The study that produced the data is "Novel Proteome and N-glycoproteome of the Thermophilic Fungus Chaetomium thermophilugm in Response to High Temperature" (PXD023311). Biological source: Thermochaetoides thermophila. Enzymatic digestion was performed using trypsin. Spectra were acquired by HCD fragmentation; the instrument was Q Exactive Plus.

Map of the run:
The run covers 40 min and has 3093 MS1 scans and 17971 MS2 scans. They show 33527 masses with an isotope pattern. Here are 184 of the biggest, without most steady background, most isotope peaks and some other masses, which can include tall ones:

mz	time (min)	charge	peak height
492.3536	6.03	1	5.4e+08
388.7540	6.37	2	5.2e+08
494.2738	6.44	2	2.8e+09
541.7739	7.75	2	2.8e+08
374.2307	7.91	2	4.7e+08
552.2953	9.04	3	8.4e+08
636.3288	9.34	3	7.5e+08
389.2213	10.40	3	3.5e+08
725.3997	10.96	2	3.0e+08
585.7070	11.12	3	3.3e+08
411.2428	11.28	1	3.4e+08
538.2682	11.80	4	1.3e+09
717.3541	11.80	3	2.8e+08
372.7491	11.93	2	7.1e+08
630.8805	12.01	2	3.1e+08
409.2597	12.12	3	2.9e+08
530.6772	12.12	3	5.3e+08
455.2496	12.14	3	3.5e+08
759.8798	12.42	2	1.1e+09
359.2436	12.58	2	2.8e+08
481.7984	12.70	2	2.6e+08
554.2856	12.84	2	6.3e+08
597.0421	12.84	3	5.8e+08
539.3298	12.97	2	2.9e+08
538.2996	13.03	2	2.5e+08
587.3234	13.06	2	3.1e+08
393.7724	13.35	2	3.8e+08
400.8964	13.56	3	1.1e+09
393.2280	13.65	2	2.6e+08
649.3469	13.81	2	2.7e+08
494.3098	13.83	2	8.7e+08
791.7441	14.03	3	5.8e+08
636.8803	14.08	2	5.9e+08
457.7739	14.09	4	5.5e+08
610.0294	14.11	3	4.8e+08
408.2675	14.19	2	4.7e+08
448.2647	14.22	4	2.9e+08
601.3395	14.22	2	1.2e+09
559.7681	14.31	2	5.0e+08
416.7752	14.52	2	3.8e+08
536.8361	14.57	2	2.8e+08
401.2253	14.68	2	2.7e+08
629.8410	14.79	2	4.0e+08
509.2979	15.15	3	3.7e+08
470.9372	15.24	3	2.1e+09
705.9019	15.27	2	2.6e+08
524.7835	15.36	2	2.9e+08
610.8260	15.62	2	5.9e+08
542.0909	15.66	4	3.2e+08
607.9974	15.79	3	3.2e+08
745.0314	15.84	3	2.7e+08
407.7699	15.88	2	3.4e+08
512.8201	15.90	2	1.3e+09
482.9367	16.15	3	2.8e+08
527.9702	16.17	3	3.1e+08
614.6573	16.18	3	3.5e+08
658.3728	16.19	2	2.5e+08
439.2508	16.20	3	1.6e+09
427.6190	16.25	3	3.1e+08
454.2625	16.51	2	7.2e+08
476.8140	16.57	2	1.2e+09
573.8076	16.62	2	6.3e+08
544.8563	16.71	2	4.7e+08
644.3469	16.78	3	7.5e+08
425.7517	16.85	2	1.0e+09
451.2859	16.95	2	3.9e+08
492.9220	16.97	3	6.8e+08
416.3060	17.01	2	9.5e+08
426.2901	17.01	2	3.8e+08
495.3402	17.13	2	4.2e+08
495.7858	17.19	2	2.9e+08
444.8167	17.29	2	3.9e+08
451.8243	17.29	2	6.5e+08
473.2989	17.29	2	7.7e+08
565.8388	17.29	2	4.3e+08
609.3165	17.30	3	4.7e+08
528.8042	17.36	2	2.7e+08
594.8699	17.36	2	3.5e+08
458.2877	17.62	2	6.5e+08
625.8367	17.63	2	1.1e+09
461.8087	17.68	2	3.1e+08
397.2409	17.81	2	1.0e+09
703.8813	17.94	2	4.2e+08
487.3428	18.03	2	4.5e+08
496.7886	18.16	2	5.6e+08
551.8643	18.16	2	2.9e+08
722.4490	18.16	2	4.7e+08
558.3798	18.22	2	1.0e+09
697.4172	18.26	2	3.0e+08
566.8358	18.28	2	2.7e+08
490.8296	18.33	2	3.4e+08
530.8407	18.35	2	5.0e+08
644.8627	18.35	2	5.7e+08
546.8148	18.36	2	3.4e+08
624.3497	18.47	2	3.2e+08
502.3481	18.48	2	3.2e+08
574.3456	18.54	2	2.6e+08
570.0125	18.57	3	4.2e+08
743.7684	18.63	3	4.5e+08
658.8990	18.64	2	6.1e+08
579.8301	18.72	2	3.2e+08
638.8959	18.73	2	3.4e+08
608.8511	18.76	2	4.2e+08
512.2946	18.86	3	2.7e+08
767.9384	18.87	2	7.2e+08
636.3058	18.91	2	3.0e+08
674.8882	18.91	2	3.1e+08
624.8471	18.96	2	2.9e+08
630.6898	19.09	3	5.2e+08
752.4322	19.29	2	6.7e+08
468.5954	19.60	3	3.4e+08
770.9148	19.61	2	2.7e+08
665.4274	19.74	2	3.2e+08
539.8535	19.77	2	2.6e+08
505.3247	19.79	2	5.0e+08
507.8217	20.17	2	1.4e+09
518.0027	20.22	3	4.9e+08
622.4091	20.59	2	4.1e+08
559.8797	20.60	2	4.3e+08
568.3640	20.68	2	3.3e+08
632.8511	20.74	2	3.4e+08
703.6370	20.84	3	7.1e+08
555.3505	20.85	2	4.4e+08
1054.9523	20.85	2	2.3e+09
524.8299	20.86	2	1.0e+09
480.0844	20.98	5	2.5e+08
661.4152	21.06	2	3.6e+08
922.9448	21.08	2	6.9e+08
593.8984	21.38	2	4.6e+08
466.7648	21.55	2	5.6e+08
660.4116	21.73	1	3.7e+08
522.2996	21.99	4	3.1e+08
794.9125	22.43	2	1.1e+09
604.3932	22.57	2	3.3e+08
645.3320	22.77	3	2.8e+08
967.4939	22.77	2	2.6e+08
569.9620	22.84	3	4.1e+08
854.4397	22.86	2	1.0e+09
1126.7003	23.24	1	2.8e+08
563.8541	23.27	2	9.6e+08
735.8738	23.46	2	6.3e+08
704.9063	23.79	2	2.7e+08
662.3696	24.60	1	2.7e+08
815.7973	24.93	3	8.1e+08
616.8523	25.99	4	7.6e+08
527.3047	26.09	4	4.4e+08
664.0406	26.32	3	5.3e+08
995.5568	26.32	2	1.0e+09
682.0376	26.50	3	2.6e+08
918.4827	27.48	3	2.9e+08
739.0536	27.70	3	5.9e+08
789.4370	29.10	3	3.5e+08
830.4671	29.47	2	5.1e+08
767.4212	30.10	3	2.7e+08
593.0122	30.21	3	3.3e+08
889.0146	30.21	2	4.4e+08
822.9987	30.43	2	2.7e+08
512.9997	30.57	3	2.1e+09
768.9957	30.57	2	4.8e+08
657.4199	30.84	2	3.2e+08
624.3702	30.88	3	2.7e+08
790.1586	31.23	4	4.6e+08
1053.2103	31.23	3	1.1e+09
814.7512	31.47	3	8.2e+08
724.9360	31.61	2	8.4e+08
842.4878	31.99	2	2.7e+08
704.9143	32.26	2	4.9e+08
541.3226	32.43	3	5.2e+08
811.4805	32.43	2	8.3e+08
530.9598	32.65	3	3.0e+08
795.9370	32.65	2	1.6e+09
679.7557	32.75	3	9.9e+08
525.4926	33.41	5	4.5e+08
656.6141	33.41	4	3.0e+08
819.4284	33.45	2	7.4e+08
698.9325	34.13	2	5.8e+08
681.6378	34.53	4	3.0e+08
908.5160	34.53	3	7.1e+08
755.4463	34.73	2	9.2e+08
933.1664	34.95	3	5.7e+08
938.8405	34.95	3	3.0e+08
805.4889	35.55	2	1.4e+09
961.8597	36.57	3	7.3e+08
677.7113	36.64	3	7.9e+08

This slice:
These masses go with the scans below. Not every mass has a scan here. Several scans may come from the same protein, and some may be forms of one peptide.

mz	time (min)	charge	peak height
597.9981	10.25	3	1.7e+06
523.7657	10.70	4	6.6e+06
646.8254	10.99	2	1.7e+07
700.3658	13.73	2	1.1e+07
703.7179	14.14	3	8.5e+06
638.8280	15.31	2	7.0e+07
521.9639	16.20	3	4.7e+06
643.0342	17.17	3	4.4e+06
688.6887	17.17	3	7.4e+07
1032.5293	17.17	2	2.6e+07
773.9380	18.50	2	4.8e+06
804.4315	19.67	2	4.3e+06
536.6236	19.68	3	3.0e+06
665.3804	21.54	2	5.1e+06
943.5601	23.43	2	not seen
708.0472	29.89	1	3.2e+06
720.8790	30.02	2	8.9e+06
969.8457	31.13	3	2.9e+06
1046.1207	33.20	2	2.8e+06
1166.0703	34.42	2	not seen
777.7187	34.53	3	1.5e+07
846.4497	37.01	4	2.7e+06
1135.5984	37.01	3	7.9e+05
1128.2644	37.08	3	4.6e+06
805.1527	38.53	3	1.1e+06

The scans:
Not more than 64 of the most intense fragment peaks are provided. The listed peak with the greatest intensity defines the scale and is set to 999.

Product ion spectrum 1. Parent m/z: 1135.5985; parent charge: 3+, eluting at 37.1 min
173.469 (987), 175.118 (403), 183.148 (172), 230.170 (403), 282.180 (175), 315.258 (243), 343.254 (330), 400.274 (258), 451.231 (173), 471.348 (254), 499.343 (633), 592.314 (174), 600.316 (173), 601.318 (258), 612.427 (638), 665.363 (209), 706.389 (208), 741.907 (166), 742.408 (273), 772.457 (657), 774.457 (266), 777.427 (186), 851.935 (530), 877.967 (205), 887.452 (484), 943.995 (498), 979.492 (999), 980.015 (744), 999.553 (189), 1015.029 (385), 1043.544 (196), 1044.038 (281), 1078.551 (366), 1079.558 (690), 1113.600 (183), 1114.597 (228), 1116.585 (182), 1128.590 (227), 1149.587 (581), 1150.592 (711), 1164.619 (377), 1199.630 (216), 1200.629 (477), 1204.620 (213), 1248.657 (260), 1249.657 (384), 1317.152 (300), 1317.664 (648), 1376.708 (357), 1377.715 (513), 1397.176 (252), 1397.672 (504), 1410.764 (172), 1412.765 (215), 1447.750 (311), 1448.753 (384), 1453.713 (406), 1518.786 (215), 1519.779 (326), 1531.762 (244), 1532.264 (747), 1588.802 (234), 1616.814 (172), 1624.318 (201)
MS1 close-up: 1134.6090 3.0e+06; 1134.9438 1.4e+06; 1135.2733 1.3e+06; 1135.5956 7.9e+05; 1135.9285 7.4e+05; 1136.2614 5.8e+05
Match: (tmt)-IGVIC(cam)PENSPLAAEALAAGAVAVGQETLFER + a sodium ion in place of a proton (+21.982 Da) (site open) (90%)
Interpreted peaks:
y8 979.492
y30++ iso1 1532.264
y10 iso1 1150.592
b5 772.457
y26++ iso1 1317.664
b4 612.427
b3 499.343
y10 1149.587
y13 iso1 1377.715
y27++ iso1 1397.672
y28++ 1453.713
y1 175.118
tag ion 230.170
y14 iso1 1448.753
y11 iso1 1249.657
y9 1078.551
y13 1376.708
b1 343.254
y15 iso1 1519.779
y14 1447.750
y26++ 1317.152
y11 1248.657
b2 400.274
a3 471.348
y27++ 1397.176
y30++ 1531.762
a1 315.258
b9 1199.630
y15 1518.786
y5 665.363
PLA internal 282.180
y3 451.231

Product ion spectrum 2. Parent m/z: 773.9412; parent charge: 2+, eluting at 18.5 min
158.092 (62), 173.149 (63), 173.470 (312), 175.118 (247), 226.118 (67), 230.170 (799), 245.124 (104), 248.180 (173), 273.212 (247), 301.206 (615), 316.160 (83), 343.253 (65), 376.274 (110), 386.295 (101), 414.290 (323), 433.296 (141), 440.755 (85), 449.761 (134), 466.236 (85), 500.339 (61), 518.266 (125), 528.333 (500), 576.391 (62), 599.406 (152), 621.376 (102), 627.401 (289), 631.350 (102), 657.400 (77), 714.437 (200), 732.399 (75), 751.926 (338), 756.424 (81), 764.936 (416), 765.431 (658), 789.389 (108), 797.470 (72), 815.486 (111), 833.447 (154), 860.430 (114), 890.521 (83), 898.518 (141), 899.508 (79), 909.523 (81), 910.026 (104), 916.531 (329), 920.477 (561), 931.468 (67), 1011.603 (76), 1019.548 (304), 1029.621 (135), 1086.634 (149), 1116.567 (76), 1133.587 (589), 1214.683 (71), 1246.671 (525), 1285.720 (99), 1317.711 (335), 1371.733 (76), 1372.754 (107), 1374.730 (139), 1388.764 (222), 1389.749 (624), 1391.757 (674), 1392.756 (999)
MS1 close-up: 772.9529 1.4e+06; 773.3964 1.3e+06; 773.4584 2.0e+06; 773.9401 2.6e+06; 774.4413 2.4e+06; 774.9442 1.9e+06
Match: (tmt)-ALNVSTTIGQASR (99%)
Interpreted peaks:
tag ion 230.170
precursor-NH3++ 765.431
b1 301.206
y11 1133.587
y9 920.477
y12 1246.671
b3 528.333
precursor-H2O++ 764.936
b7 916.531
b2 414.290
y10 1019.548
b4 627.401
y1 175.118
a1 273.212
b5 714.437
y8 833.447
a4 599.406
b9 1086.634
b7-H2O 898.518
y5 518.266
b6 815.486
b12 1372.754
y2-NH3 245.124
y6 631.350
a2 386.295
b11 1285.720
y3-NH3 316.160
b7-NH3 899.508
b8-H2O 1011.603
y11-NH3 1116.567
y7 732.399
b6-H2O 797.470
b10 1214.683
y1-NH3 158.092
a3 500.339

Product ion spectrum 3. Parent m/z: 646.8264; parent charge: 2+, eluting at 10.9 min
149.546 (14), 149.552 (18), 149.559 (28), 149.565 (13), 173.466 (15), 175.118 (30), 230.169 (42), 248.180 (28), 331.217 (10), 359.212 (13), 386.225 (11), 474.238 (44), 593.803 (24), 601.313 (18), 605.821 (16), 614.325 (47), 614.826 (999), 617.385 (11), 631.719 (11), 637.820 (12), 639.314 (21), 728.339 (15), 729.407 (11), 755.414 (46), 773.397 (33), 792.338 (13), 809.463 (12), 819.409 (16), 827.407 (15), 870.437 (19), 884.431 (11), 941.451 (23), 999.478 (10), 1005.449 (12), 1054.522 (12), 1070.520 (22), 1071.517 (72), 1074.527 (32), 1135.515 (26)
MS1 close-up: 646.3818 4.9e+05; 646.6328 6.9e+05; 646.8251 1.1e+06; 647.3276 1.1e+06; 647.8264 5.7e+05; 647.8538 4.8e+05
Match: (tmt)-EDGGGM(ox)VGGLR (90%)
Interpreted peaks:
precursor-CH4SO++ 614.826
y9-CH4SO 755.414
b2 474.238
tag ion 230.169
y1 175.118
b9-CH4SO 941.451
y10-CH4SO 870.437
y9 819.409
b7-CH4SO 827.407
b6-CH4SO 728.339
b1 359.212
b6 792.338
precursor-H2O++ 637.820
b9 1005.449
b8-CH4SO 884.431
a1 331.217

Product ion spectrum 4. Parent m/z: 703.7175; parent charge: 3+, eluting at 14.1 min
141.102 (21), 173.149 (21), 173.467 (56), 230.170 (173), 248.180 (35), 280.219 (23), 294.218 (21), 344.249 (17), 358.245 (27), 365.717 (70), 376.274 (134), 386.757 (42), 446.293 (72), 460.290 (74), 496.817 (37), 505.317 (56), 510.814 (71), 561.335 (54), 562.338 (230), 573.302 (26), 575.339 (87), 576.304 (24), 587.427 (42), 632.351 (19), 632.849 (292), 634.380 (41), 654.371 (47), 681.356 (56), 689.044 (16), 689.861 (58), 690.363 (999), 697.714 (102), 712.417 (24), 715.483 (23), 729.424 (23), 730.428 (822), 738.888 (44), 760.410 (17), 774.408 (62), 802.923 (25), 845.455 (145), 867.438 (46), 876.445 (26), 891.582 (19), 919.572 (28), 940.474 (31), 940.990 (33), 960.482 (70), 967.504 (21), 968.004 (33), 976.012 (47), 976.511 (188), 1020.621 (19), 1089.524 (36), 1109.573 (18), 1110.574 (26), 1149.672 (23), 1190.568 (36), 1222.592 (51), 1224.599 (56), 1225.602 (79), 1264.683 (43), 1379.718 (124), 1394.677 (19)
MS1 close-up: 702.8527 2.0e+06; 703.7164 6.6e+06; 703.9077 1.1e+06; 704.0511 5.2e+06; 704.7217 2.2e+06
Match: (tmt)-K(tmt)QGFTEDDPAGEK(tmt) (99%)
Interpreted peaks:
b8++ 690.363
y5 730.428
b7++ 632.849
y3 562.338
tag ion 230.170
y6 845.455
y1 376.274
b8 1379.718
precursor-H2O+++ 697.714
b6++ 575.339
b4++ 460.290
b5++ 510.814
y5++ 365.717
y7 960.482
b10++ 774.408
b8-H2O++ 681.356
y2 505.317
b12++ 867.438
b9++ 738.888
b7 1264.683
b1 587.427
b3++ 386.757
y8 1089.524
y9 1190.568
b4 919.572
b2++ 358.245
b11++ 802.923
y5-H2O 712.417
b2 715.483
b6 1149.672
b1++ 294.218
a4 891.582
b5 1020.621

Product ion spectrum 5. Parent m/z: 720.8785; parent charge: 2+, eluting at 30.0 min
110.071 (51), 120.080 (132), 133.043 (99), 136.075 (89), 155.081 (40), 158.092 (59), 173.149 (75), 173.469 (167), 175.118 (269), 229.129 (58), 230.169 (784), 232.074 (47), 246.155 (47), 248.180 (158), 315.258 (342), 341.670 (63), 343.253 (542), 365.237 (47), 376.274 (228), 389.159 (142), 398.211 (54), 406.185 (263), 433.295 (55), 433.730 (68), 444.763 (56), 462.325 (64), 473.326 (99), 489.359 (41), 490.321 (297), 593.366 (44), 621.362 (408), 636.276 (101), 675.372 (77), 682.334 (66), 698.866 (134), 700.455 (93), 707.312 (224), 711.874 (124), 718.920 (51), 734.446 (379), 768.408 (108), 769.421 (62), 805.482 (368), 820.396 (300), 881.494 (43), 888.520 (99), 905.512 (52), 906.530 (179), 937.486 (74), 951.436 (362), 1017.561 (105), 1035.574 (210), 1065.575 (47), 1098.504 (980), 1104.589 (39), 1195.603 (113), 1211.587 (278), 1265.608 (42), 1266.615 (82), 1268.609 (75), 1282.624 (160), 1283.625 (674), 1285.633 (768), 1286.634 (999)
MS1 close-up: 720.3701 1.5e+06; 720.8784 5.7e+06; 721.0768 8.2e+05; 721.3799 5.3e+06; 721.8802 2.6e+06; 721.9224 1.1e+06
Match: (tmt)-LFMLATEC(cam)AR (99%)
Interpreted peaks:
y9 1098.504
tag ion 230.169
b1 343.253
b3 621.362
b4 734.446
b5 805.482
y8 951.436
a1 315.258
y7 820.396
b2 490.321
y1 175.118
y3 406.185
y6 707.312
b7 1035.574
b6 906.530
y3-NH3 389.159
imm. F 120.080
precursor-H2O++ 711.874
b8 1195.603
b7-H2O 1017.561
y5 636.276
imm. C(cam) 133.043
b6-H2O 888.520
a2 462.325
y1-NH3 158.092
y2-NH3 229.129
y2 246.155
C(cam)A internal 232.074
a3 593.366

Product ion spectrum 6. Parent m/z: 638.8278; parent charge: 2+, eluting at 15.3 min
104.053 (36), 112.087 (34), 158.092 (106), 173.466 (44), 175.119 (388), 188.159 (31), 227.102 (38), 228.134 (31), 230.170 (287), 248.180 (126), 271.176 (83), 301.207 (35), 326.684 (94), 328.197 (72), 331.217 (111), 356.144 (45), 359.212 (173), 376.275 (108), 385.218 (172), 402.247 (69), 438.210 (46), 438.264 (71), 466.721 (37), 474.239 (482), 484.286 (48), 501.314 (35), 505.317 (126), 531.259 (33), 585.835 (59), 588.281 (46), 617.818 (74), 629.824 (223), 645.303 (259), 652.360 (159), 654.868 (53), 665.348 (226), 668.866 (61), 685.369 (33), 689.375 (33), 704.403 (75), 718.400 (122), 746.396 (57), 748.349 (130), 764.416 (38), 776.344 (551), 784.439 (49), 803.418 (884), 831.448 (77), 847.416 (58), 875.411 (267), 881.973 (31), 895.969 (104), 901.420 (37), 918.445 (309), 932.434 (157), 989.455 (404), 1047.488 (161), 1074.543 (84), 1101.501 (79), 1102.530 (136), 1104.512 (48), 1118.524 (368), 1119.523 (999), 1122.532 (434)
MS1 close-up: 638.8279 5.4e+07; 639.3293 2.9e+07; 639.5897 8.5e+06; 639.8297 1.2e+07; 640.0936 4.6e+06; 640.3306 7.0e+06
Relative to scan 3, this peptide measures about 16.00 Da lighter. Shared peaks include that scan's b1, b2 and y1. Moved by the same mass: that scan's b6 to 776.344, b9 to 989.455, y9 to 803.418.
Match: (tmt)-EDGGGMVGGLR (99%)
Interpreted peaks:
y9 803.418
b6 776.344
b2 474.239
b9 989.455
y1 175.119
y10 918.445
tag ion 230.170
b7 875.411
b5 645.303
precursor-H2O++ 629.824
b1 359.212
y4-NH3 385.218
b8 932.434
b10 1102.530
a6 748.349
a1 331.217
y1-NH3 158.092
a10 1074.543
y2-NH3 271.176
y3-NH3 328.197
y4 402.247
a7 847.416
y8 746.396
y5-NH3 484.286
b4 588.281
y10-NH3 901.420
imm. M 104.053
y5 501.314
imm. R-NH3 112.087
b3 531.259
y7 689.375
GGL internal 228.134

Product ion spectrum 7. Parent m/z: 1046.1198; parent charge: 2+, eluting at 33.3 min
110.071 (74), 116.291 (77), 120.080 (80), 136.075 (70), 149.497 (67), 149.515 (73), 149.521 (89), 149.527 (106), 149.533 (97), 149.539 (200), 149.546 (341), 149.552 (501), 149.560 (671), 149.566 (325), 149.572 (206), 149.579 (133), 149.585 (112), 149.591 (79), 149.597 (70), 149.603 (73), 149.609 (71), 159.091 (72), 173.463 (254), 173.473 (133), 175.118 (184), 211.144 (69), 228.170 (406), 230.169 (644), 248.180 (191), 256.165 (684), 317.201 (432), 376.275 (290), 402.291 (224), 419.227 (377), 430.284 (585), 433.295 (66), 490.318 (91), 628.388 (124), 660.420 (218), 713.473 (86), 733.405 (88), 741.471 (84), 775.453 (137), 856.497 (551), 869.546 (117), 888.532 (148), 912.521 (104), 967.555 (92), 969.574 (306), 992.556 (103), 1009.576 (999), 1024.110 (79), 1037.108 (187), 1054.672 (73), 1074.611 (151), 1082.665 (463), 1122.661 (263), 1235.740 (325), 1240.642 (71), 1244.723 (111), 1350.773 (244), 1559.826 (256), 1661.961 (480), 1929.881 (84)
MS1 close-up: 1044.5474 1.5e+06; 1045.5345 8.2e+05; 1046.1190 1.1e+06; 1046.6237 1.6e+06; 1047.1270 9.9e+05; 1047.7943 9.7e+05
Match: (tmt)-SLPTLDILPPQLAGATVR (99%)
Interpreted peaks:
y10 1009.576
tag ion 230.169
b2 430.284
b6 856.497
y16 1661.961
b8 1082.665
b1 317.201
y12 1235.740
b7 969.574
y11 1122.661
y13 1350.773
a2 402.291
precursor-H2O++ 1037.108
y1 175.118
b4 628.388
y9 912.521
y10-NH3 992.556
a5 713.473
b5 741.471
a8 1054.672

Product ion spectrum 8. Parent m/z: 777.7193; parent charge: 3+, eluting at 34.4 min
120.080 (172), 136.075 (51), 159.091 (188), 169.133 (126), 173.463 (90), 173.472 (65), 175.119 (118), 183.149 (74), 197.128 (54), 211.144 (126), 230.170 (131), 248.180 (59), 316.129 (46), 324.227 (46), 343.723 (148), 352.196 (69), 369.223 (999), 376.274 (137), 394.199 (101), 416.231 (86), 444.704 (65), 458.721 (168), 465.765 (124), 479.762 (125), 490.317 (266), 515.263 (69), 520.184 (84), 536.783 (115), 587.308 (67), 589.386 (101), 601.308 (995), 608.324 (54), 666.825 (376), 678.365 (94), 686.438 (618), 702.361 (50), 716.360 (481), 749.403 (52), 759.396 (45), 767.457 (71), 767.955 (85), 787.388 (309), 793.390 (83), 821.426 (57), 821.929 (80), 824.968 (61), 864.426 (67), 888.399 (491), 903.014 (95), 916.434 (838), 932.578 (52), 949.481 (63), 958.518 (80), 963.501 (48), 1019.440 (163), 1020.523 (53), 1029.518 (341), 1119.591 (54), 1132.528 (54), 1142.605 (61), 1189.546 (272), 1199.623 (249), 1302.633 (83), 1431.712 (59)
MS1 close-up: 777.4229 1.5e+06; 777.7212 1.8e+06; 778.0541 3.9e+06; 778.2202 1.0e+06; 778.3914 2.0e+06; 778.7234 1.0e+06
Match: (tmt)-GEGQWEILGIMPC(cam)FDPPR (99%)
Interpreted peaks:
y3 369.223
b4 601.308
b6 916.434
y7 888.399
b7 1029.518
b5 787.388
y10 1189.546
b9 1199.623
imm. W 159.091
imm. F 120.080
y8 1019.440
tag ion 230.170
y1 175.119
b2 416.231
PC(cam)FD internal 520.184
y11 1302.633
y3-NH3 352.196
y7++ 444.704
b8 1142.605
y9 1132.528
WE internal 316.129
a5 759.396

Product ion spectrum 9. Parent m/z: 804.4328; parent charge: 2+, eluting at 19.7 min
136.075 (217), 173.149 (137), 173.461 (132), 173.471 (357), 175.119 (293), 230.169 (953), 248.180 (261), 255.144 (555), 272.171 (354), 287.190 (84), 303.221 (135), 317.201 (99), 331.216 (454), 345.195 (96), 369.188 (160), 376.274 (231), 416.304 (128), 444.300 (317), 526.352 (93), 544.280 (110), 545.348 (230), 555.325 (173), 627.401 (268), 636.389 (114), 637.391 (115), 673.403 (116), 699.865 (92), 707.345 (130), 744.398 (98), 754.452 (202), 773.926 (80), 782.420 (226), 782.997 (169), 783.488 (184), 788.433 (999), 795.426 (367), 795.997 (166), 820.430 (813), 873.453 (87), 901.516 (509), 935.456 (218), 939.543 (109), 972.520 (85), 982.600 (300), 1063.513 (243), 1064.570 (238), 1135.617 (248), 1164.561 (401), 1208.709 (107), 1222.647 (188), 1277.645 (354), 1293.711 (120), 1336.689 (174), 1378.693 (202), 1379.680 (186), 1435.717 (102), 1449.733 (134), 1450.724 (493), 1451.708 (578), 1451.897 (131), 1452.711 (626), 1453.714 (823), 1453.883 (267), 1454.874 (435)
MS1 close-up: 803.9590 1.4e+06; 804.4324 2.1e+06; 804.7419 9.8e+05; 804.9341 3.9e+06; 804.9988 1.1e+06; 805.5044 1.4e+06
Match: (tmt)-TLTQDLYASNPR (99%)
Interpreted peaks:
b5 788.433
tag ion 230.169
y7 820.430
y2-NH3 255.144
b6 901.516
b1 331.216
y10 1164.561
precursor-H2O++ 795.426
y2 272.171
y11 1277.645
b2 444.300
y1 175.119
b8 1135.617
y9 1063.513
b7 1064.570
b3 545.348
y8 935.456
imm. Y 136.075
b9 1222.647
b10 1336.689
y3-NH3 369.188
a1 303.221
y6 707.345
a2 416.304
b4 673.403
y5 544.280

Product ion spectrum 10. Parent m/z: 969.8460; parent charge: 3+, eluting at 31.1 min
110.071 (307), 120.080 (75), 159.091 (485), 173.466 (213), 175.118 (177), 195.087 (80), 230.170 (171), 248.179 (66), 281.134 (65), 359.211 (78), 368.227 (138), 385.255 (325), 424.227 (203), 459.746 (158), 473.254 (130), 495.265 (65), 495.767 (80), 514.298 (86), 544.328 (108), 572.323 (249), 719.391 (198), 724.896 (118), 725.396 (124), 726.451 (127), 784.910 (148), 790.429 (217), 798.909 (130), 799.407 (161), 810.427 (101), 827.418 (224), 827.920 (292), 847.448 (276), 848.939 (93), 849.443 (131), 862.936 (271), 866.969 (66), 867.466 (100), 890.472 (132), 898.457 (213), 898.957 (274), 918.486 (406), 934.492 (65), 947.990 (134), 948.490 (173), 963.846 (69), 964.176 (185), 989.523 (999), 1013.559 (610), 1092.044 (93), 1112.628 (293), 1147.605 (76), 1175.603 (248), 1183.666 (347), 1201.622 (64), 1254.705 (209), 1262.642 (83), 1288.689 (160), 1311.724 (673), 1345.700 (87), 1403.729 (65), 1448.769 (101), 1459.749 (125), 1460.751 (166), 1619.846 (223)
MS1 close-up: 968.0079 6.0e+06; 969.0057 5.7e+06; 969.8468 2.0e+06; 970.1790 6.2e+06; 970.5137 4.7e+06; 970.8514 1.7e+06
Match: (tmt)-ENVFAGAAWLGGGHGAAVGTEVIEPLR (99%)
Interpreted peaks:
b8 989.523
y13 1311.724
y9 1013.559
imm. W 159.091
b7 918.486
y11 1183.666
y3 385.255
imm. H 110.071
y10 1112.628
b15++ iso1 827.920
b6 847.448
b17++ iso1 898.957
b16++ 862.936
b3 572.323
b9 1175.603
b15++ 827.418
y17 1619.846
b5 790.429
b17++ 898.457
y12 1254.705
b4 719.391
precursor-NH3+++ 964.176
y1 175.118
b18++ iso1 948.490
tag ion 230.170
b13 iso1 1460.751
b14++ iso1 799.407
b10 1288.689
y3-NH3 368.227
b18++ 947.990
b2 473.254
b14++ 798.909
y6 726.451
b13 1459.749
y14++ iso1 725.396
y14++ 724.896
a3 544.328
y17++ 810.427
y18++ iso1 867.466
b11 1345.700
y4 514.298
GH internal 195.087
b1 359.211
a9 1147.605
imm. F 120.080
precursor-H2O+++ 963.846
y18++ 866.969

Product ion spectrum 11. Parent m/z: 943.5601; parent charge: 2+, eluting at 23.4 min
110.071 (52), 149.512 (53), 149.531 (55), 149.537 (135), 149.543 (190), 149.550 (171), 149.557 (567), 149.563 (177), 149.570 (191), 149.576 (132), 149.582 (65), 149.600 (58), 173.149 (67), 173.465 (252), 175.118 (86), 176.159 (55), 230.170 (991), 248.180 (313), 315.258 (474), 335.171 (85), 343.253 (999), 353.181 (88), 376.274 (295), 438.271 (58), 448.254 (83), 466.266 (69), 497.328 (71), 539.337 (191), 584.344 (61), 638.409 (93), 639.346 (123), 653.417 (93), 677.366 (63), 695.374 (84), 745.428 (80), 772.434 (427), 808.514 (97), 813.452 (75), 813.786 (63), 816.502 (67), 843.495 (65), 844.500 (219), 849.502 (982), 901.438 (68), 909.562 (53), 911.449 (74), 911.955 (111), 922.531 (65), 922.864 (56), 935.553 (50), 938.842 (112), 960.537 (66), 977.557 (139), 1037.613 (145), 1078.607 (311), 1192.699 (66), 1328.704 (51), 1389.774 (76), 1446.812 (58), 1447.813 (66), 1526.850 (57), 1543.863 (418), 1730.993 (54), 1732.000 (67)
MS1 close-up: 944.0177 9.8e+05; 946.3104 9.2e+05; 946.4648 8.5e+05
Match: (tmt)-LPGPTITQPNVYK(tmt) (99%)
Interpreted peaks:
b1 343.253
tag ion 230.170
y5 849.502
a1 315.258
y12++ 772.434
y12 1543.863
y7 1078.607
y1 376.274
y2 539.337
b8 1037.613
y6 977.557
b6 808.514
y3 638.409
PGPT internal 353.181
b3 497.328
PGPTI internal 466.266
y11 iso1 1447.813
y6-NH3 960.537
y11 1446.812
y12-NH3 1526.850
b7 909.562

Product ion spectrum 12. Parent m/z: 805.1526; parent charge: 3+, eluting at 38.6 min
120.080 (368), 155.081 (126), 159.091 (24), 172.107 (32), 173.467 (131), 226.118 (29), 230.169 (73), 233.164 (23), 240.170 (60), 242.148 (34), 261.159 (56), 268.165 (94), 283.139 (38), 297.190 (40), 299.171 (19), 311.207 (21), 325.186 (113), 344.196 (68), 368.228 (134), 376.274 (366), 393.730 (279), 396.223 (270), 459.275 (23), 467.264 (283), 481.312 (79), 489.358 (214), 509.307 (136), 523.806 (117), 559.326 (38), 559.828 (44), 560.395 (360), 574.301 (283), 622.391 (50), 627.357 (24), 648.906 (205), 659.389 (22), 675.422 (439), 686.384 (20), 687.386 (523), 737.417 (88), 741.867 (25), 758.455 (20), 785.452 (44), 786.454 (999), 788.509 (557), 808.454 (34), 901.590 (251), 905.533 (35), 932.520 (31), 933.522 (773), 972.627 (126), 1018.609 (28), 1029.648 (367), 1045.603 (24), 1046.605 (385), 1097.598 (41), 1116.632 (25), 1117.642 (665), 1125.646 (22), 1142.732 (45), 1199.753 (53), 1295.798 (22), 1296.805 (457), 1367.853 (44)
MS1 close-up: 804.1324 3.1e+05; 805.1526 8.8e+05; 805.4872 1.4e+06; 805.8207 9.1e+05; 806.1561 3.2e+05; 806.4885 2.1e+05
Match: (tmt)-SAADIVFLAPGLGAIIDALK(tmt) (99%)
Interpreted peaks:
b6 786.454
b7 933.522
b9 1117.642
y5 788.509
b5 687.386
y11 1296.805
y4 675.422
b8 1046.605
imm. F 120.080
y8 1029.648
y1 376.274
y3 560.395
b4 574.301
PGLGA internal 396.223
y6 901.590
y2 489.358
y11++ 648.906
PGLGAI internal 509.307
PG internal 155.081
y7 972.627
PGLG internal 325.186
PGL internal 268.165
tag ion 230.169
FL internal 261.159
y10 1199.753
y9 1142.732
y12 1367.853
a7 905.533
LGA internal 242.148
APG internal 226.118
a8 1018.609
b3 459.275
FL-CO internal 233.164
a5 659.389
a6 758.455
GLGA internal 299.171

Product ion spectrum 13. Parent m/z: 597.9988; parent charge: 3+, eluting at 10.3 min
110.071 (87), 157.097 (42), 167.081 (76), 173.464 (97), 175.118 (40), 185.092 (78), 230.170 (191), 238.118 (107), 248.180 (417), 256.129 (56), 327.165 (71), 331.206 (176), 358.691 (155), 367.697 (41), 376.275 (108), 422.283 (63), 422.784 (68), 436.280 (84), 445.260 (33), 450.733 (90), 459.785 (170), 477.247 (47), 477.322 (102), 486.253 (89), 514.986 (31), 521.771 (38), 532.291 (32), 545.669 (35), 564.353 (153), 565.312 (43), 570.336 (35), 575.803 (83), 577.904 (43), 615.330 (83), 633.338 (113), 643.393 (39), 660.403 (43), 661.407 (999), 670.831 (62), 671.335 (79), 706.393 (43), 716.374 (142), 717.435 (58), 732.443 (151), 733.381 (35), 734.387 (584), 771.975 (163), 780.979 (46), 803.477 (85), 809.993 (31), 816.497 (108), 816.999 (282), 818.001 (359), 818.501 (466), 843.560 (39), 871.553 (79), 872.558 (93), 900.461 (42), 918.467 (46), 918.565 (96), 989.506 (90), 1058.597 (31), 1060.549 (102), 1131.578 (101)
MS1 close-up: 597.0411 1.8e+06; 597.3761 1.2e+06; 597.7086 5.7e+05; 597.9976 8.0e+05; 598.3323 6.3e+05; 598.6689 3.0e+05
Match: (tmt)-SGASTTPSAAAPSTK(tmt) (99%)
Interpreted peaks:
y4 661.407
b6 734.387
tag ion 230.170
y4++ 331.206
y3 564.353
y5 732.443
b6-H2O 716.374
b5 633.338
y1 376.275
PSA-H2O internal 238.118
y2 477.322
b10 1060.549
b11 1131.578
b9 989.506
y6 803.477
b5-H2O 615.330
PS internal 185.092
PS-H2O internal 167.081
PSAA internal 327.165
PSA internal 256.129
b8 918.467
a6 706.393
b8-H2O 900.461
PS-CO internal 157.097
y4-H2O 643.393
b3 445.260
b4 532.291
y9 1058.597

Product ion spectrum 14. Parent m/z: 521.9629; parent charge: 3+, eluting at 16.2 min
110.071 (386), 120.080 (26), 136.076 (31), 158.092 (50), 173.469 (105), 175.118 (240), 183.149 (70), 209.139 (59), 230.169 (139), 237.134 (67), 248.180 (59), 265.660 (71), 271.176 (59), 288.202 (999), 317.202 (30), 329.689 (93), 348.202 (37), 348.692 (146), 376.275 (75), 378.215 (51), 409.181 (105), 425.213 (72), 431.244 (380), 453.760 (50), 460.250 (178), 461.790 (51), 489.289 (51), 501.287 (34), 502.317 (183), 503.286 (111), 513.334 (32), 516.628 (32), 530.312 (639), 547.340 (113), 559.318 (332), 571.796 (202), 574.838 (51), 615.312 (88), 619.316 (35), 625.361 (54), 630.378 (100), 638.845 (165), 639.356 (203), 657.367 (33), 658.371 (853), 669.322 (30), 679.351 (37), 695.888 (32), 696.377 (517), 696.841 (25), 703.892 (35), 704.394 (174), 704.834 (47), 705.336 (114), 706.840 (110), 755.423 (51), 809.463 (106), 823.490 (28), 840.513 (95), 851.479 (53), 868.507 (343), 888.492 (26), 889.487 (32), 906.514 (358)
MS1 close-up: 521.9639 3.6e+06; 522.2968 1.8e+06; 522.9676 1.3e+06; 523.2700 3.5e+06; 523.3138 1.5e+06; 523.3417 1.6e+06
Match: (tmt)-SGGVQPLHVGDLR (99%)
Interpreted peaks:
y2 288.202
b5 658.371
b4 530.312
y6 696.377
imm. H 110.071
b3 431.244
y8 906.514
b7 868.507
y5 559.318
y1 175.118
a4 502.317
y4 460.250
b11++ 638.845
y6++ 348.692
tag ion 230.169
b8++ 503.286
y7 809.463
HVGD internal 409.181
a5 630.378
a7 840.513
HV internal 237.134
y2-NH3 271.176
HV-CO internal 209.139
b7-NH3 851.479
b6 755.423
y1-NH3 158.092
y8++ 453.760
y6-NH3 679.351
PLH internal 348.202
PLHVGD internal 619.316
y8-NH3 889.487
b1 317.202

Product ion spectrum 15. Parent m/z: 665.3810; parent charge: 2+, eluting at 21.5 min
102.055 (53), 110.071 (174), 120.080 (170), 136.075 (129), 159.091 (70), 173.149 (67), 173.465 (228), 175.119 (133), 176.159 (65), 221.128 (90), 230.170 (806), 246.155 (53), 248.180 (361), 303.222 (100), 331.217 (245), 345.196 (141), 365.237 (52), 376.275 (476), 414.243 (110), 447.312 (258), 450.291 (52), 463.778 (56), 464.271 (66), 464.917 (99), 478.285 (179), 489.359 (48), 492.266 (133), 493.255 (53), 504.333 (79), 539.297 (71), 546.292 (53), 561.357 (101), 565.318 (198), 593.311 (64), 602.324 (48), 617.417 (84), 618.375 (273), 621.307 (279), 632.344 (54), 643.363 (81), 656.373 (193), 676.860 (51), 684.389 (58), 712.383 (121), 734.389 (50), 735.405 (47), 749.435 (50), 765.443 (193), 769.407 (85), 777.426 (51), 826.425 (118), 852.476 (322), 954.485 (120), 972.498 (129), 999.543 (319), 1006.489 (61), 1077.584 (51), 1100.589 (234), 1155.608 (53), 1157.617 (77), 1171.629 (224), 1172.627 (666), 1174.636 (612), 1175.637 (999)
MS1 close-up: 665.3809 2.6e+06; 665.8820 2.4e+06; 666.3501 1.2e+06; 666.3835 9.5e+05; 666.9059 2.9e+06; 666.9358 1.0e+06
Match: (tmt)-TFSFGGQK(tmt) (99%)
Interpreted peaks:
tag ion 230.170
y1 376.275
y6 852.476
y7 999.543
y4 618.375
b1 331.217
b3 565.318
y5 765.443
precursor-H2O++ 656.373
b2 478.285
imm. F 120.080
b4 712.383
b7 954.485
b6 826.425
y3 561.357
a1 303.222
b5 769.407
y2 504.333
a4 684.389
a2 450.291

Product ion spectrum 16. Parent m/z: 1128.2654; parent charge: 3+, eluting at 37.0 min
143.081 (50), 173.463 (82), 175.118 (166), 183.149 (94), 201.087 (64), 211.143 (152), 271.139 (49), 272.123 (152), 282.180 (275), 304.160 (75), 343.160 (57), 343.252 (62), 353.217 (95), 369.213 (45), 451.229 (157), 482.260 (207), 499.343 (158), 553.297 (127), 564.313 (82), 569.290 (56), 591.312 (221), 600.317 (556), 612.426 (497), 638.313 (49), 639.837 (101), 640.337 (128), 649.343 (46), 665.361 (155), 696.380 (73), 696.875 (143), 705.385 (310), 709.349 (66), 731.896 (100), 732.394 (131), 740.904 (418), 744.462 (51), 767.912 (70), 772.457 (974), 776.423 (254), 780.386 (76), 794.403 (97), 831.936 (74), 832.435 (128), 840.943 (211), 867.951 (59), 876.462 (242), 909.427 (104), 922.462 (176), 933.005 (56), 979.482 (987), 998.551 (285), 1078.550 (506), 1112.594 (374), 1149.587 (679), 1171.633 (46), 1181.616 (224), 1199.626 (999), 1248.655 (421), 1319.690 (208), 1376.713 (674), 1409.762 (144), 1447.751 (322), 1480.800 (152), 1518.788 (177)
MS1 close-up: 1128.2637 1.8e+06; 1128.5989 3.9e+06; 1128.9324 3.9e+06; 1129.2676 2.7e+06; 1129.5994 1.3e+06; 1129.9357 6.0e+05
Relative to scan 1, this peptide measures about 22.00 Da lighter. Shared peaks include that scan's y5, y8, y9, y10, y11, y13, y14 and y15.
Match: (tmt)-IGVIC(cam)PENSPLAAEALAAGAVAVGQETLFER (99%)
Interpreted peaks:
b9 1199.626
y8 979.482
b5 772.457
y10 1149.587
y13 1376.713
y9 1078.550
b4 612.426
y11 1248.655
b8 1112.594
y14 1447.751
b7 998.551
PLA internal 282.180
b9-H2O 1181.616
y12 1319.690
PLAAE internal 482.260
y15 1518.788
y7 922.462
y1 175.118
b3 499.343
y3 451.229
y5 665.361
AAE internal 272.123
PL internal 211.143
b12 1480.800
b11 1409.762
PLAAEA internal 553.297
y6 794.403
PLAA internal 353.217
PL-CO internal 183.149
y4 564.313
y2 304.160
AE internal 201.087
b1 343.252
AAEA internal 343.160
a5 744.462
AA internal 143.081
AAGA internal 271.139
PENSPL internal 638.313
a9 1171.633
SPLA internal 369.213

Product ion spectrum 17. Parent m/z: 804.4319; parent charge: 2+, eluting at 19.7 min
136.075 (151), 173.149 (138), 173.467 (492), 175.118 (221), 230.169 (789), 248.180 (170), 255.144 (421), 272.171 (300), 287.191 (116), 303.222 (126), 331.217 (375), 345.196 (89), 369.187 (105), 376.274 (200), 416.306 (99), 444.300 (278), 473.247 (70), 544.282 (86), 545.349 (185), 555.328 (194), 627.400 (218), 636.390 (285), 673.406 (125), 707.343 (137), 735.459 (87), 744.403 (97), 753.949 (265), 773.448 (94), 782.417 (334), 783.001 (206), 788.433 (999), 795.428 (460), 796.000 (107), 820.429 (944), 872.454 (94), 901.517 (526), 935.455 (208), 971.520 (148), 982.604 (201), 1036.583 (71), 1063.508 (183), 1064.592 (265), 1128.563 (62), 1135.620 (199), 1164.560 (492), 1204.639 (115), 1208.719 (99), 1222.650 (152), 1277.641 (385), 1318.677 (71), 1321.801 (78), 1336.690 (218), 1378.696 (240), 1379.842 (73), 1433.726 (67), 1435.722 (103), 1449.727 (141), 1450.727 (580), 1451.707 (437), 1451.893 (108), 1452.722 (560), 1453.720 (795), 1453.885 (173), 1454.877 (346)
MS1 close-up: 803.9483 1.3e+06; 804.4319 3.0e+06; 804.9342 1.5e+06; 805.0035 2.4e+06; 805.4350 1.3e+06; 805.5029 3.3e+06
Same precursor as scan 9 and at about the same time. Recurring here: scan 9's y2, y5, y6, y7, y8, y9, y10 and y11.
Match: (tmt)-TLTQDLYASNPR (99%)
Interpreted peaks:
b5 788.433
y7 820.429
tag ion 230.169
b6 901.517
y10 1164.560
precursor-H2O++ 795.428
y2-NH3 255.144
y11 1277.641
b1 331.217
y2 272.171
b2 444.300
y1 175.118
b10 1336.690
y8 935.455
b8 1135.620
b3 545.349
y9 1063.508
b9 1222.650
imm. Y 136.075
y6 707.343
a1 303.222
b4 673.406
b9-H2O 1204.639
y3-NH3 369.187
a2 416.306
y5 544.282
b10-H2O 1318.677
y4 473.247

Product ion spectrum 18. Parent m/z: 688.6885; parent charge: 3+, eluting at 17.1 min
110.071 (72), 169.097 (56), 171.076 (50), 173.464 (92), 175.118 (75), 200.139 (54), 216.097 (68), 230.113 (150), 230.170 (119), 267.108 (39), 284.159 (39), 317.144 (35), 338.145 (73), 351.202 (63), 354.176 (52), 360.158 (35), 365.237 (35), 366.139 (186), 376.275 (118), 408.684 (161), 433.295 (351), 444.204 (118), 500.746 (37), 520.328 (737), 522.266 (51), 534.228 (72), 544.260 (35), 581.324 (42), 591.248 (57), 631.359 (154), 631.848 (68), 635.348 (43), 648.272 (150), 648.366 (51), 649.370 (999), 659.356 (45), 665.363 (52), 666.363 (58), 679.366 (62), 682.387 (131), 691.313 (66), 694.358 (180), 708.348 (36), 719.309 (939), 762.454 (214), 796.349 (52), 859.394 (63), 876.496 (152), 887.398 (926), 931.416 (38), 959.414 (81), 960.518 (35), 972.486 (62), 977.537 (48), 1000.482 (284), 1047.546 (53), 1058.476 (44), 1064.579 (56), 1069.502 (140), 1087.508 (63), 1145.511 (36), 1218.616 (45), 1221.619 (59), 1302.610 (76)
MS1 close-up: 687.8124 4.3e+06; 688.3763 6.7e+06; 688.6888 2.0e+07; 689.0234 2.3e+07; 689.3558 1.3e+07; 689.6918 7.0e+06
Match: (ac)-ADHPAGGAPALSTNIESGK(tmt) (99%)
Interpreted peaks:
y4 649.370
b8 719.309
b10 887.398
y3 520.328
y2 433.295
b11 1000.482
y5 762.454
b3 366.139
b9++ 408.684
y4-H2O 631.359
y6 876.496
b7 648.272
b12-H2O 1069.502
tag ion 230.170
b10++ 444.204
y1 376.275
b14 1302.610
a3 338.145
b5 534.228
imm. H 110.071
TN internal 216.097
a8 691.313
b12 1087.508
a11 972.486
b6 591.248
PA internal 169.097
y8 1064.579
y8-NH3 1047.546
PAGGA internal 354.176
y7 977.537
b11++ 500.746
b15++ 708.348
b8++ 360.158
b12++ 544.260
y7-NH3 960.518

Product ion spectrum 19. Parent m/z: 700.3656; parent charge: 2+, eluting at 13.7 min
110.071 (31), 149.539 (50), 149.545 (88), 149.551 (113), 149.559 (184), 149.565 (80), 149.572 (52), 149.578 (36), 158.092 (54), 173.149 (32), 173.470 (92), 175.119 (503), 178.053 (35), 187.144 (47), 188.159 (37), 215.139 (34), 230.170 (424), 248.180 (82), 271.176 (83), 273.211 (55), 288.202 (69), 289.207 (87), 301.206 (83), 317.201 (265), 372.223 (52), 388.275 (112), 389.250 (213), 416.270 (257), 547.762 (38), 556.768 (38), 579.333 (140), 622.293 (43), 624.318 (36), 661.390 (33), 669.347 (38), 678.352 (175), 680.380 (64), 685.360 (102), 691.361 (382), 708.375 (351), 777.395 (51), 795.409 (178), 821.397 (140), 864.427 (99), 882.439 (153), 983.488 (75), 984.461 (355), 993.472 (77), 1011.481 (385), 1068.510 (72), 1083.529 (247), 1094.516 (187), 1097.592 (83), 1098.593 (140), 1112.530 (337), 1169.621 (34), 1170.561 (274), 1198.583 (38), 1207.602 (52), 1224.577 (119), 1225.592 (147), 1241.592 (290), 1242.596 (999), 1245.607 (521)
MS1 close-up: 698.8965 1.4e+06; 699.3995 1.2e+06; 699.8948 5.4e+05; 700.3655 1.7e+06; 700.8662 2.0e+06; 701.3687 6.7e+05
Match: (tmt)-SVYESSETIR (99%)
Interpreted peaks:
y1 175.119
tag ion 230.170
b7 1011.481
precursor-H2O++ 691.361
y8 984.461
b4 708.375
b8 1112.530
b1 317.201
b2 416.270
y9 1083.529
y3 389.250
b8-H2O 1094.516
b5 795.409
b6 882.439
y7 821.397
b3 579.333
a2 388.275
b6-H2O 864.427
a1 289.207
y2-NH3 271.176
b7-H2O 993.472
a7 983.488
y2 288.202
a4 680.380
y1-NH3 158.092
y3-NH3 372.223
b9-H2O 1207.602
b5-H2O 777.395
TI-CO internal 187.144
TI internal 215.139

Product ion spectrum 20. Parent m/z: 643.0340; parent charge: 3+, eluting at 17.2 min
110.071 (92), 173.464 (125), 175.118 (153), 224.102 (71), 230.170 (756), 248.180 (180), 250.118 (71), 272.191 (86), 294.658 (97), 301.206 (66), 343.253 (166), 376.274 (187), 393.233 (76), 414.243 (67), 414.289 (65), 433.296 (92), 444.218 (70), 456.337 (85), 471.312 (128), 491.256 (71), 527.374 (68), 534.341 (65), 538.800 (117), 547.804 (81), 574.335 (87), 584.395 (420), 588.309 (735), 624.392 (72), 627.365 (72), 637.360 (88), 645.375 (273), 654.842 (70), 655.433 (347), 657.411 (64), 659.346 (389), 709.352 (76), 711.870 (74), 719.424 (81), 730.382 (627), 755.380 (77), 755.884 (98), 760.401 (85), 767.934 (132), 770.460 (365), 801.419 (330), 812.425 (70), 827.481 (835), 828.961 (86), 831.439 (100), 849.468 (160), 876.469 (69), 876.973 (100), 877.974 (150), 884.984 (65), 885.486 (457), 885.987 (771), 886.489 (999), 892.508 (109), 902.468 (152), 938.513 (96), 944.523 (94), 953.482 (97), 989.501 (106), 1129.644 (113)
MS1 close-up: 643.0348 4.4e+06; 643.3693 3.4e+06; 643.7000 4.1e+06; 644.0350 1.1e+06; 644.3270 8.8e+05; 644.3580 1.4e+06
Match: (tmt)-YGLNQMK(tmt)EEK(tmt) (60%)
Interpreted peaks:
tag ion 230.170
y1 376.274
y9++ 767.934
precursor-NH3+++ 637.360
b1 393.233

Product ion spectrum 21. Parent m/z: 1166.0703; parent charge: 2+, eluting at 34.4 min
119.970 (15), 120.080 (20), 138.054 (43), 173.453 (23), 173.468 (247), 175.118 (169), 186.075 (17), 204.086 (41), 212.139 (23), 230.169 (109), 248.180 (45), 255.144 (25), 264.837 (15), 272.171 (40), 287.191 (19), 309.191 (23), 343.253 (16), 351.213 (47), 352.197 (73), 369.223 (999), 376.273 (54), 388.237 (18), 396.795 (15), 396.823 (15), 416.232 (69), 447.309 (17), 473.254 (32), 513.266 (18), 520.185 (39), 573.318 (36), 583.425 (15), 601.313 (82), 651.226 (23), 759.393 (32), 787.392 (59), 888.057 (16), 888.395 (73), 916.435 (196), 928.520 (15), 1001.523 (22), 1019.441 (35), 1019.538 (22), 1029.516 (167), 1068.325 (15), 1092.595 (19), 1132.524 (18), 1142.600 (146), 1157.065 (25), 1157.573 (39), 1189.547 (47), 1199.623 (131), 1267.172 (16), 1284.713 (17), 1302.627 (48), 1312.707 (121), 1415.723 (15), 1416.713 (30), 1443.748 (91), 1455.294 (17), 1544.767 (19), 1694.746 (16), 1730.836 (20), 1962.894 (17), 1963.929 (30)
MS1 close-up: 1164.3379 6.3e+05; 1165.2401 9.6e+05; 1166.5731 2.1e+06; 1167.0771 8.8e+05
Same neutral mass as scan 8, in a different charge state and at about the same time. Recurring here: that scan's b9, y1, y3, y7, y8, y9, y10 and y11.
Match: (tmt)-GEGQWEILGIMPC(cam)FDPPR (99%)
Interpreted peaks:
y3 369.223
b6 916.435
y1 175.118
b7 1029.516
b8 1142.600
b9 1199.623
b10 1312.707
tag ion 230.169
b11 1443.748
b4 601.313
y3-NH3 352.197
y7 888.395
b2 416.232
b5 787.392
y11 1302.627
y10 1189.547
y3-H2O 351.213
y2 272.171
PC(cam)FD internal 520.185
precursor-H2O++ iso1 1157.573
a4 573.318
y8 1019.441
a5 759.393
b3 473.254
precursor-H2O++ 1157.065
y2-NH3 255.144
a7 1001.523
imm. F 120.080
y14 1730.836
y13 1544.767
b1 287.191
a2 388.237
y9 1132.524
a10 1284.713
y12 1415.723

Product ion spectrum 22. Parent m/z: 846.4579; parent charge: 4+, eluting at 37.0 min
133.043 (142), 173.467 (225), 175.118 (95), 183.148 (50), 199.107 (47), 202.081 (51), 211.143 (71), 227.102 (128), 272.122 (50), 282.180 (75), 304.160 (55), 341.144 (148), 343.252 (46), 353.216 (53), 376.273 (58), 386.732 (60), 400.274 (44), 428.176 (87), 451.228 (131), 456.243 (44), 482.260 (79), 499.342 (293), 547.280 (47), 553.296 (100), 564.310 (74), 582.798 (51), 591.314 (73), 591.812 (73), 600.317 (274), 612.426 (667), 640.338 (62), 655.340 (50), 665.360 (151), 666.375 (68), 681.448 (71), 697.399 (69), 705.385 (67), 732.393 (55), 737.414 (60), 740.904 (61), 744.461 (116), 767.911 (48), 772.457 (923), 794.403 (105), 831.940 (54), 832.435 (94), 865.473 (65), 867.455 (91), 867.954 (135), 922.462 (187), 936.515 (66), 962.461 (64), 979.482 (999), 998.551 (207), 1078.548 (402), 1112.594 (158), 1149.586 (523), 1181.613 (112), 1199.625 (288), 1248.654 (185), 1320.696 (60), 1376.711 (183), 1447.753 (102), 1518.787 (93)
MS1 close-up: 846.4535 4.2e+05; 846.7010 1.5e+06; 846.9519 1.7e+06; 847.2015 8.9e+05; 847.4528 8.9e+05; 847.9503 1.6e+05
Same neutral mass as scan 16, in a different charge state and at about the same time. Recurring here: that scan's y7, y8, y9, y10, y11, y13, y14 and y15.
Match: (tmt)-IGVIC(cam)PENSPLAAEALAAGAVAVGQETLFER (90%)
Interpreted peaks:
y8 979.482
b5 772.457
b4 612.426
y10 1149.586
y9 1078.548
b3 499.342
b9 1199.625
b7 998.551
y7 922.462
y11 1248.654
y13 1376.711
b8 1112.594
y5 665.360
PEN internal 341.144
imm. C(cam) 133.043
y3 451.228
PE internal 227.102
a5 744.461
b9-H2O 1181.613
y6 794.403
y14 1447.753
PLAAEA internal 553.296
y1 175.118
y15 1518.787
PENS internal 428.176
PLAAE internal 482.260
PLA internal 282.180
y4 564.310
PL internal 211.143
y8-NH3 962.461
y2 304.160
PLAA internal 353.216
NS internal 202.081
PL-CO internal 183.148
AAE internal 272.122
PE-CO internal 199.107
y4-NH3 547.280
b1 343.252
b2 400.274

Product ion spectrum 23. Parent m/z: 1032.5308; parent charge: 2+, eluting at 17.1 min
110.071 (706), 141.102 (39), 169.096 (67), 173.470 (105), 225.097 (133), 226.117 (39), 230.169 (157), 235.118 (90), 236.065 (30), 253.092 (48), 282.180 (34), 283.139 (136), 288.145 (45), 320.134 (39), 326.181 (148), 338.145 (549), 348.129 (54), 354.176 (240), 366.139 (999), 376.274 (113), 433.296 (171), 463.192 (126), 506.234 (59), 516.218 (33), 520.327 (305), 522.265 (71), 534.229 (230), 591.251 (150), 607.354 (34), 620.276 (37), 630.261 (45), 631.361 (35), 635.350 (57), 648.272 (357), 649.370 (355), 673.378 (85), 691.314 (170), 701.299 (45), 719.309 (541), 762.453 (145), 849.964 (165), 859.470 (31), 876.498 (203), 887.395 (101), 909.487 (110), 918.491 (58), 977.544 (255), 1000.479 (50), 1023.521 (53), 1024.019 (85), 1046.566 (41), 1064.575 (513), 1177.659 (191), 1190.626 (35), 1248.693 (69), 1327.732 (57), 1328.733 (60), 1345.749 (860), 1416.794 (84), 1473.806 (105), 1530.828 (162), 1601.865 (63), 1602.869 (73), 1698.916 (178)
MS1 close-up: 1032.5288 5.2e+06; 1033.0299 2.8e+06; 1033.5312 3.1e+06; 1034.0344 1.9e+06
Same neutral mass as scan 18, at another charge and at about the same time. Shared peaks include that scan's y1, y2, y3, y4, y5, y6, y7 and y8.
Match: (ac)-ADHPAGGAPALSTNIESGK(tmt) (99%)
Interpreted peaks:
b3 366.139
y11 1345.749
imm. H 110.071
a3 338.145
b8 719.309
y8 1064.575
b7 648.272
y4 649.370
y3 520.327
y7 977.544
PAGGA internal 354.176
b5 534.229
y6 876.498
y9 1177.659
y16 1698.916
y2 433.296
a8 691.314
y16++ 849.964
y14 1530.828
tag ion 230.169
b6 591.251
y5 762.453
PAGG internal 283.139
DH-CO internal 225.097
b4 463.192
y1 376.274
y17-H2O++ 909.487
y13 1473.806
b10 887.395
HP internal 235.118
y11++ 673.378
precursor-NH3++ 1024.019
y12 1416.794
y15 iso1 1602.869
y10 1248.693
PA internal 169.096
y15 1601.865
y11-NH3 1328.733
a5 506.234
y17++ 918.491
y11-H2O 1327.732
b3-H2O 348.129
precursor-H2O++ 1023.521
b11 1000.479
DH internal 253.092
b7-H2O 630.261
b8-H2O 701.299
y8-H2O 1046.566
PA-CO internal 141.102
PAG internal 226.117
a7 620.276
y4-H2O 631.361
PAL internal 282.180
b5-H2O 516.218
y6-NH3 859.470

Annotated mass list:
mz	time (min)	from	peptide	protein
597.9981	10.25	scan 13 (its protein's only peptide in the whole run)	(tmt)-SGASTTPSAAAPSTK(tmt)	Zn(2)-C6 fungal-type domain-containing protein (G0S229) (rests on one peptide)
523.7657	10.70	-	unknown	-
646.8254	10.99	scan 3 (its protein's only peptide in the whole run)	(tmt)-EDGGGM(ox)VGGLR	Inositol-1-monophosphatase (G0S8K8) (rests on one peptide)
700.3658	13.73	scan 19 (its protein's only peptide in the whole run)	(tmt)-SVYESSETIR	Uncharacterized protein (G0S3V9) (rests on one peptide)
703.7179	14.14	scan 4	(tmt)-K(tmt)QGFTEDDPAGEK(tmt)	Nuclear localization protein (G0SEX4)
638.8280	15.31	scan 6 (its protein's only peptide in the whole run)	(tmt)-EDGGGMVGGLR	Inositol-1-monophosphatase (G0S8K8) (rests on one peptide)
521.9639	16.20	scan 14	(tmt)-SGGVQPLHVGDLR	Cleavage and polyadenylation specificity factor subunit 2 (G0S2F2)
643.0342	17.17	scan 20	(tmt)-YGLNQMK(tmt)EEK(tmt) (uncertain)	Plasma membrane ATPase (G0S027), if the peptide is right
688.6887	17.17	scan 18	(ac)-ADHPAGGAPALSTNIESGK(tmt)	Plasma membrane ATPase (G0S027)
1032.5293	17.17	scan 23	(ac)-ADHPAGGAPALSTNIESGK(tmt)	Plasma membrane ATPase (G0S027)
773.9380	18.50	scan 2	(tmt)-ALNVSTTIGQASR	Cleavage and polyadenylation specificity factor subunit 2 (G0S2F2)
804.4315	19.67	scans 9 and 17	(tmt)-TLTQDLYASNPR	Cleavage and polyadenylation specificity factor subunit 2 (G0S2F2)
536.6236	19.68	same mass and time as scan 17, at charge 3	(tmt)-TLTQDLYASNPR	Cleavage and polyadenylation specificity factor subunit 2 (G0S2F2)
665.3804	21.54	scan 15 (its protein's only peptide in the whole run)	(tmt)-TFSFGGQK(tmt)	Uncharacterized protein (G0S0J3) (rests on one peptide)
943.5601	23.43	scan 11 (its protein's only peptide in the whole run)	(tmt)-LPGPTITQPNVYK(tmt)	RNA polymerase II subunit A C-terminal domain phosphatase SSU72 (G0SF07) (rests on one peptide)
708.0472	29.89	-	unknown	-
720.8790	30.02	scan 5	(tmt)-LFMLATEC(cam)AR	Nuclear localization protein (G0SEX4)
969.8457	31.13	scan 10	(tmt)-ENVFAGAAWLGGGHGAAVGTEVIEPLR	Cleavage and polyadenylation specificity factor subunit 2 (G0S2F2)
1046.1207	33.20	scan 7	(tmt)-SLPTLDILPPQLAGATVR	Cleavage and polyadenylation specificity factor subunit 2 (G0S2F2)
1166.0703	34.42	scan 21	(tmt)-GEGQWEILGIMPC(cam)FDPPR	Plasma membrane ATPase (G0S027)
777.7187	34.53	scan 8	(tmt)-GEGQWEILGIMPC(cam)FDPPR	Plasma membrane ATPase (G0S027)
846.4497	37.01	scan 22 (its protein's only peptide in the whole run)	(tmt)-IGVIC(cam)PENSPLAAEALAAGAVAVGQETLFER	Ribosomal protein L1-like protein (G0S5N9) (rests on one peptide)
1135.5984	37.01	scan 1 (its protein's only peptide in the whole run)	(tmt)-IGVIC(cam)PENSPLAAEALAAGAVAVGQETLFER and a sodium ion in place of a proton (+21.982 Da), position not fixed by the fragments	Ribosomal protein L1-like protein (G0S5N9) (rests on one peptide)
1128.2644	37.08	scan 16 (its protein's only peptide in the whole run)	(tmt)-IGVIC(cam)PENSPLAAEALAAGAVAVGQETLFER	Ribosomal protein L1-like protein (G0S5N9) (rests on one peptide)
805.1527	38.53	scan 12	(tmt)-SAADIVFLAPGLGAIIDALK(tmt)	Plasma membrane ATPase (G0S027)

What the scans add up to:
- Scans 2, 7, 9, 10, 14 and 17: 5 peptides of Cleavage and polyadenylation specificity factor subunit 2 (CTHT_0017020, G0S2F2, Chaetomium thermophilum). These scans cover residues 97-108, 214-240, 556-568 and 892-922 of its 998 residues.
- Scans 4 and 5: 2 peptides of Nuclear localization protein (CTHT_0060030, G0SEX4, Chaetomium thermophilum). These scans cover residues 184-193 and 272-284 of its 714 residues.
- Scans 8, 12, 18, 21 and 23: 3 peptides of Plasma membrane ATPase (CTHT_0008510, G0S027, Chaetomium thermophilum). These scans cover residues 2-20, 517-534 and 657-676 of its 917 residues. Scan 20 may belong here too.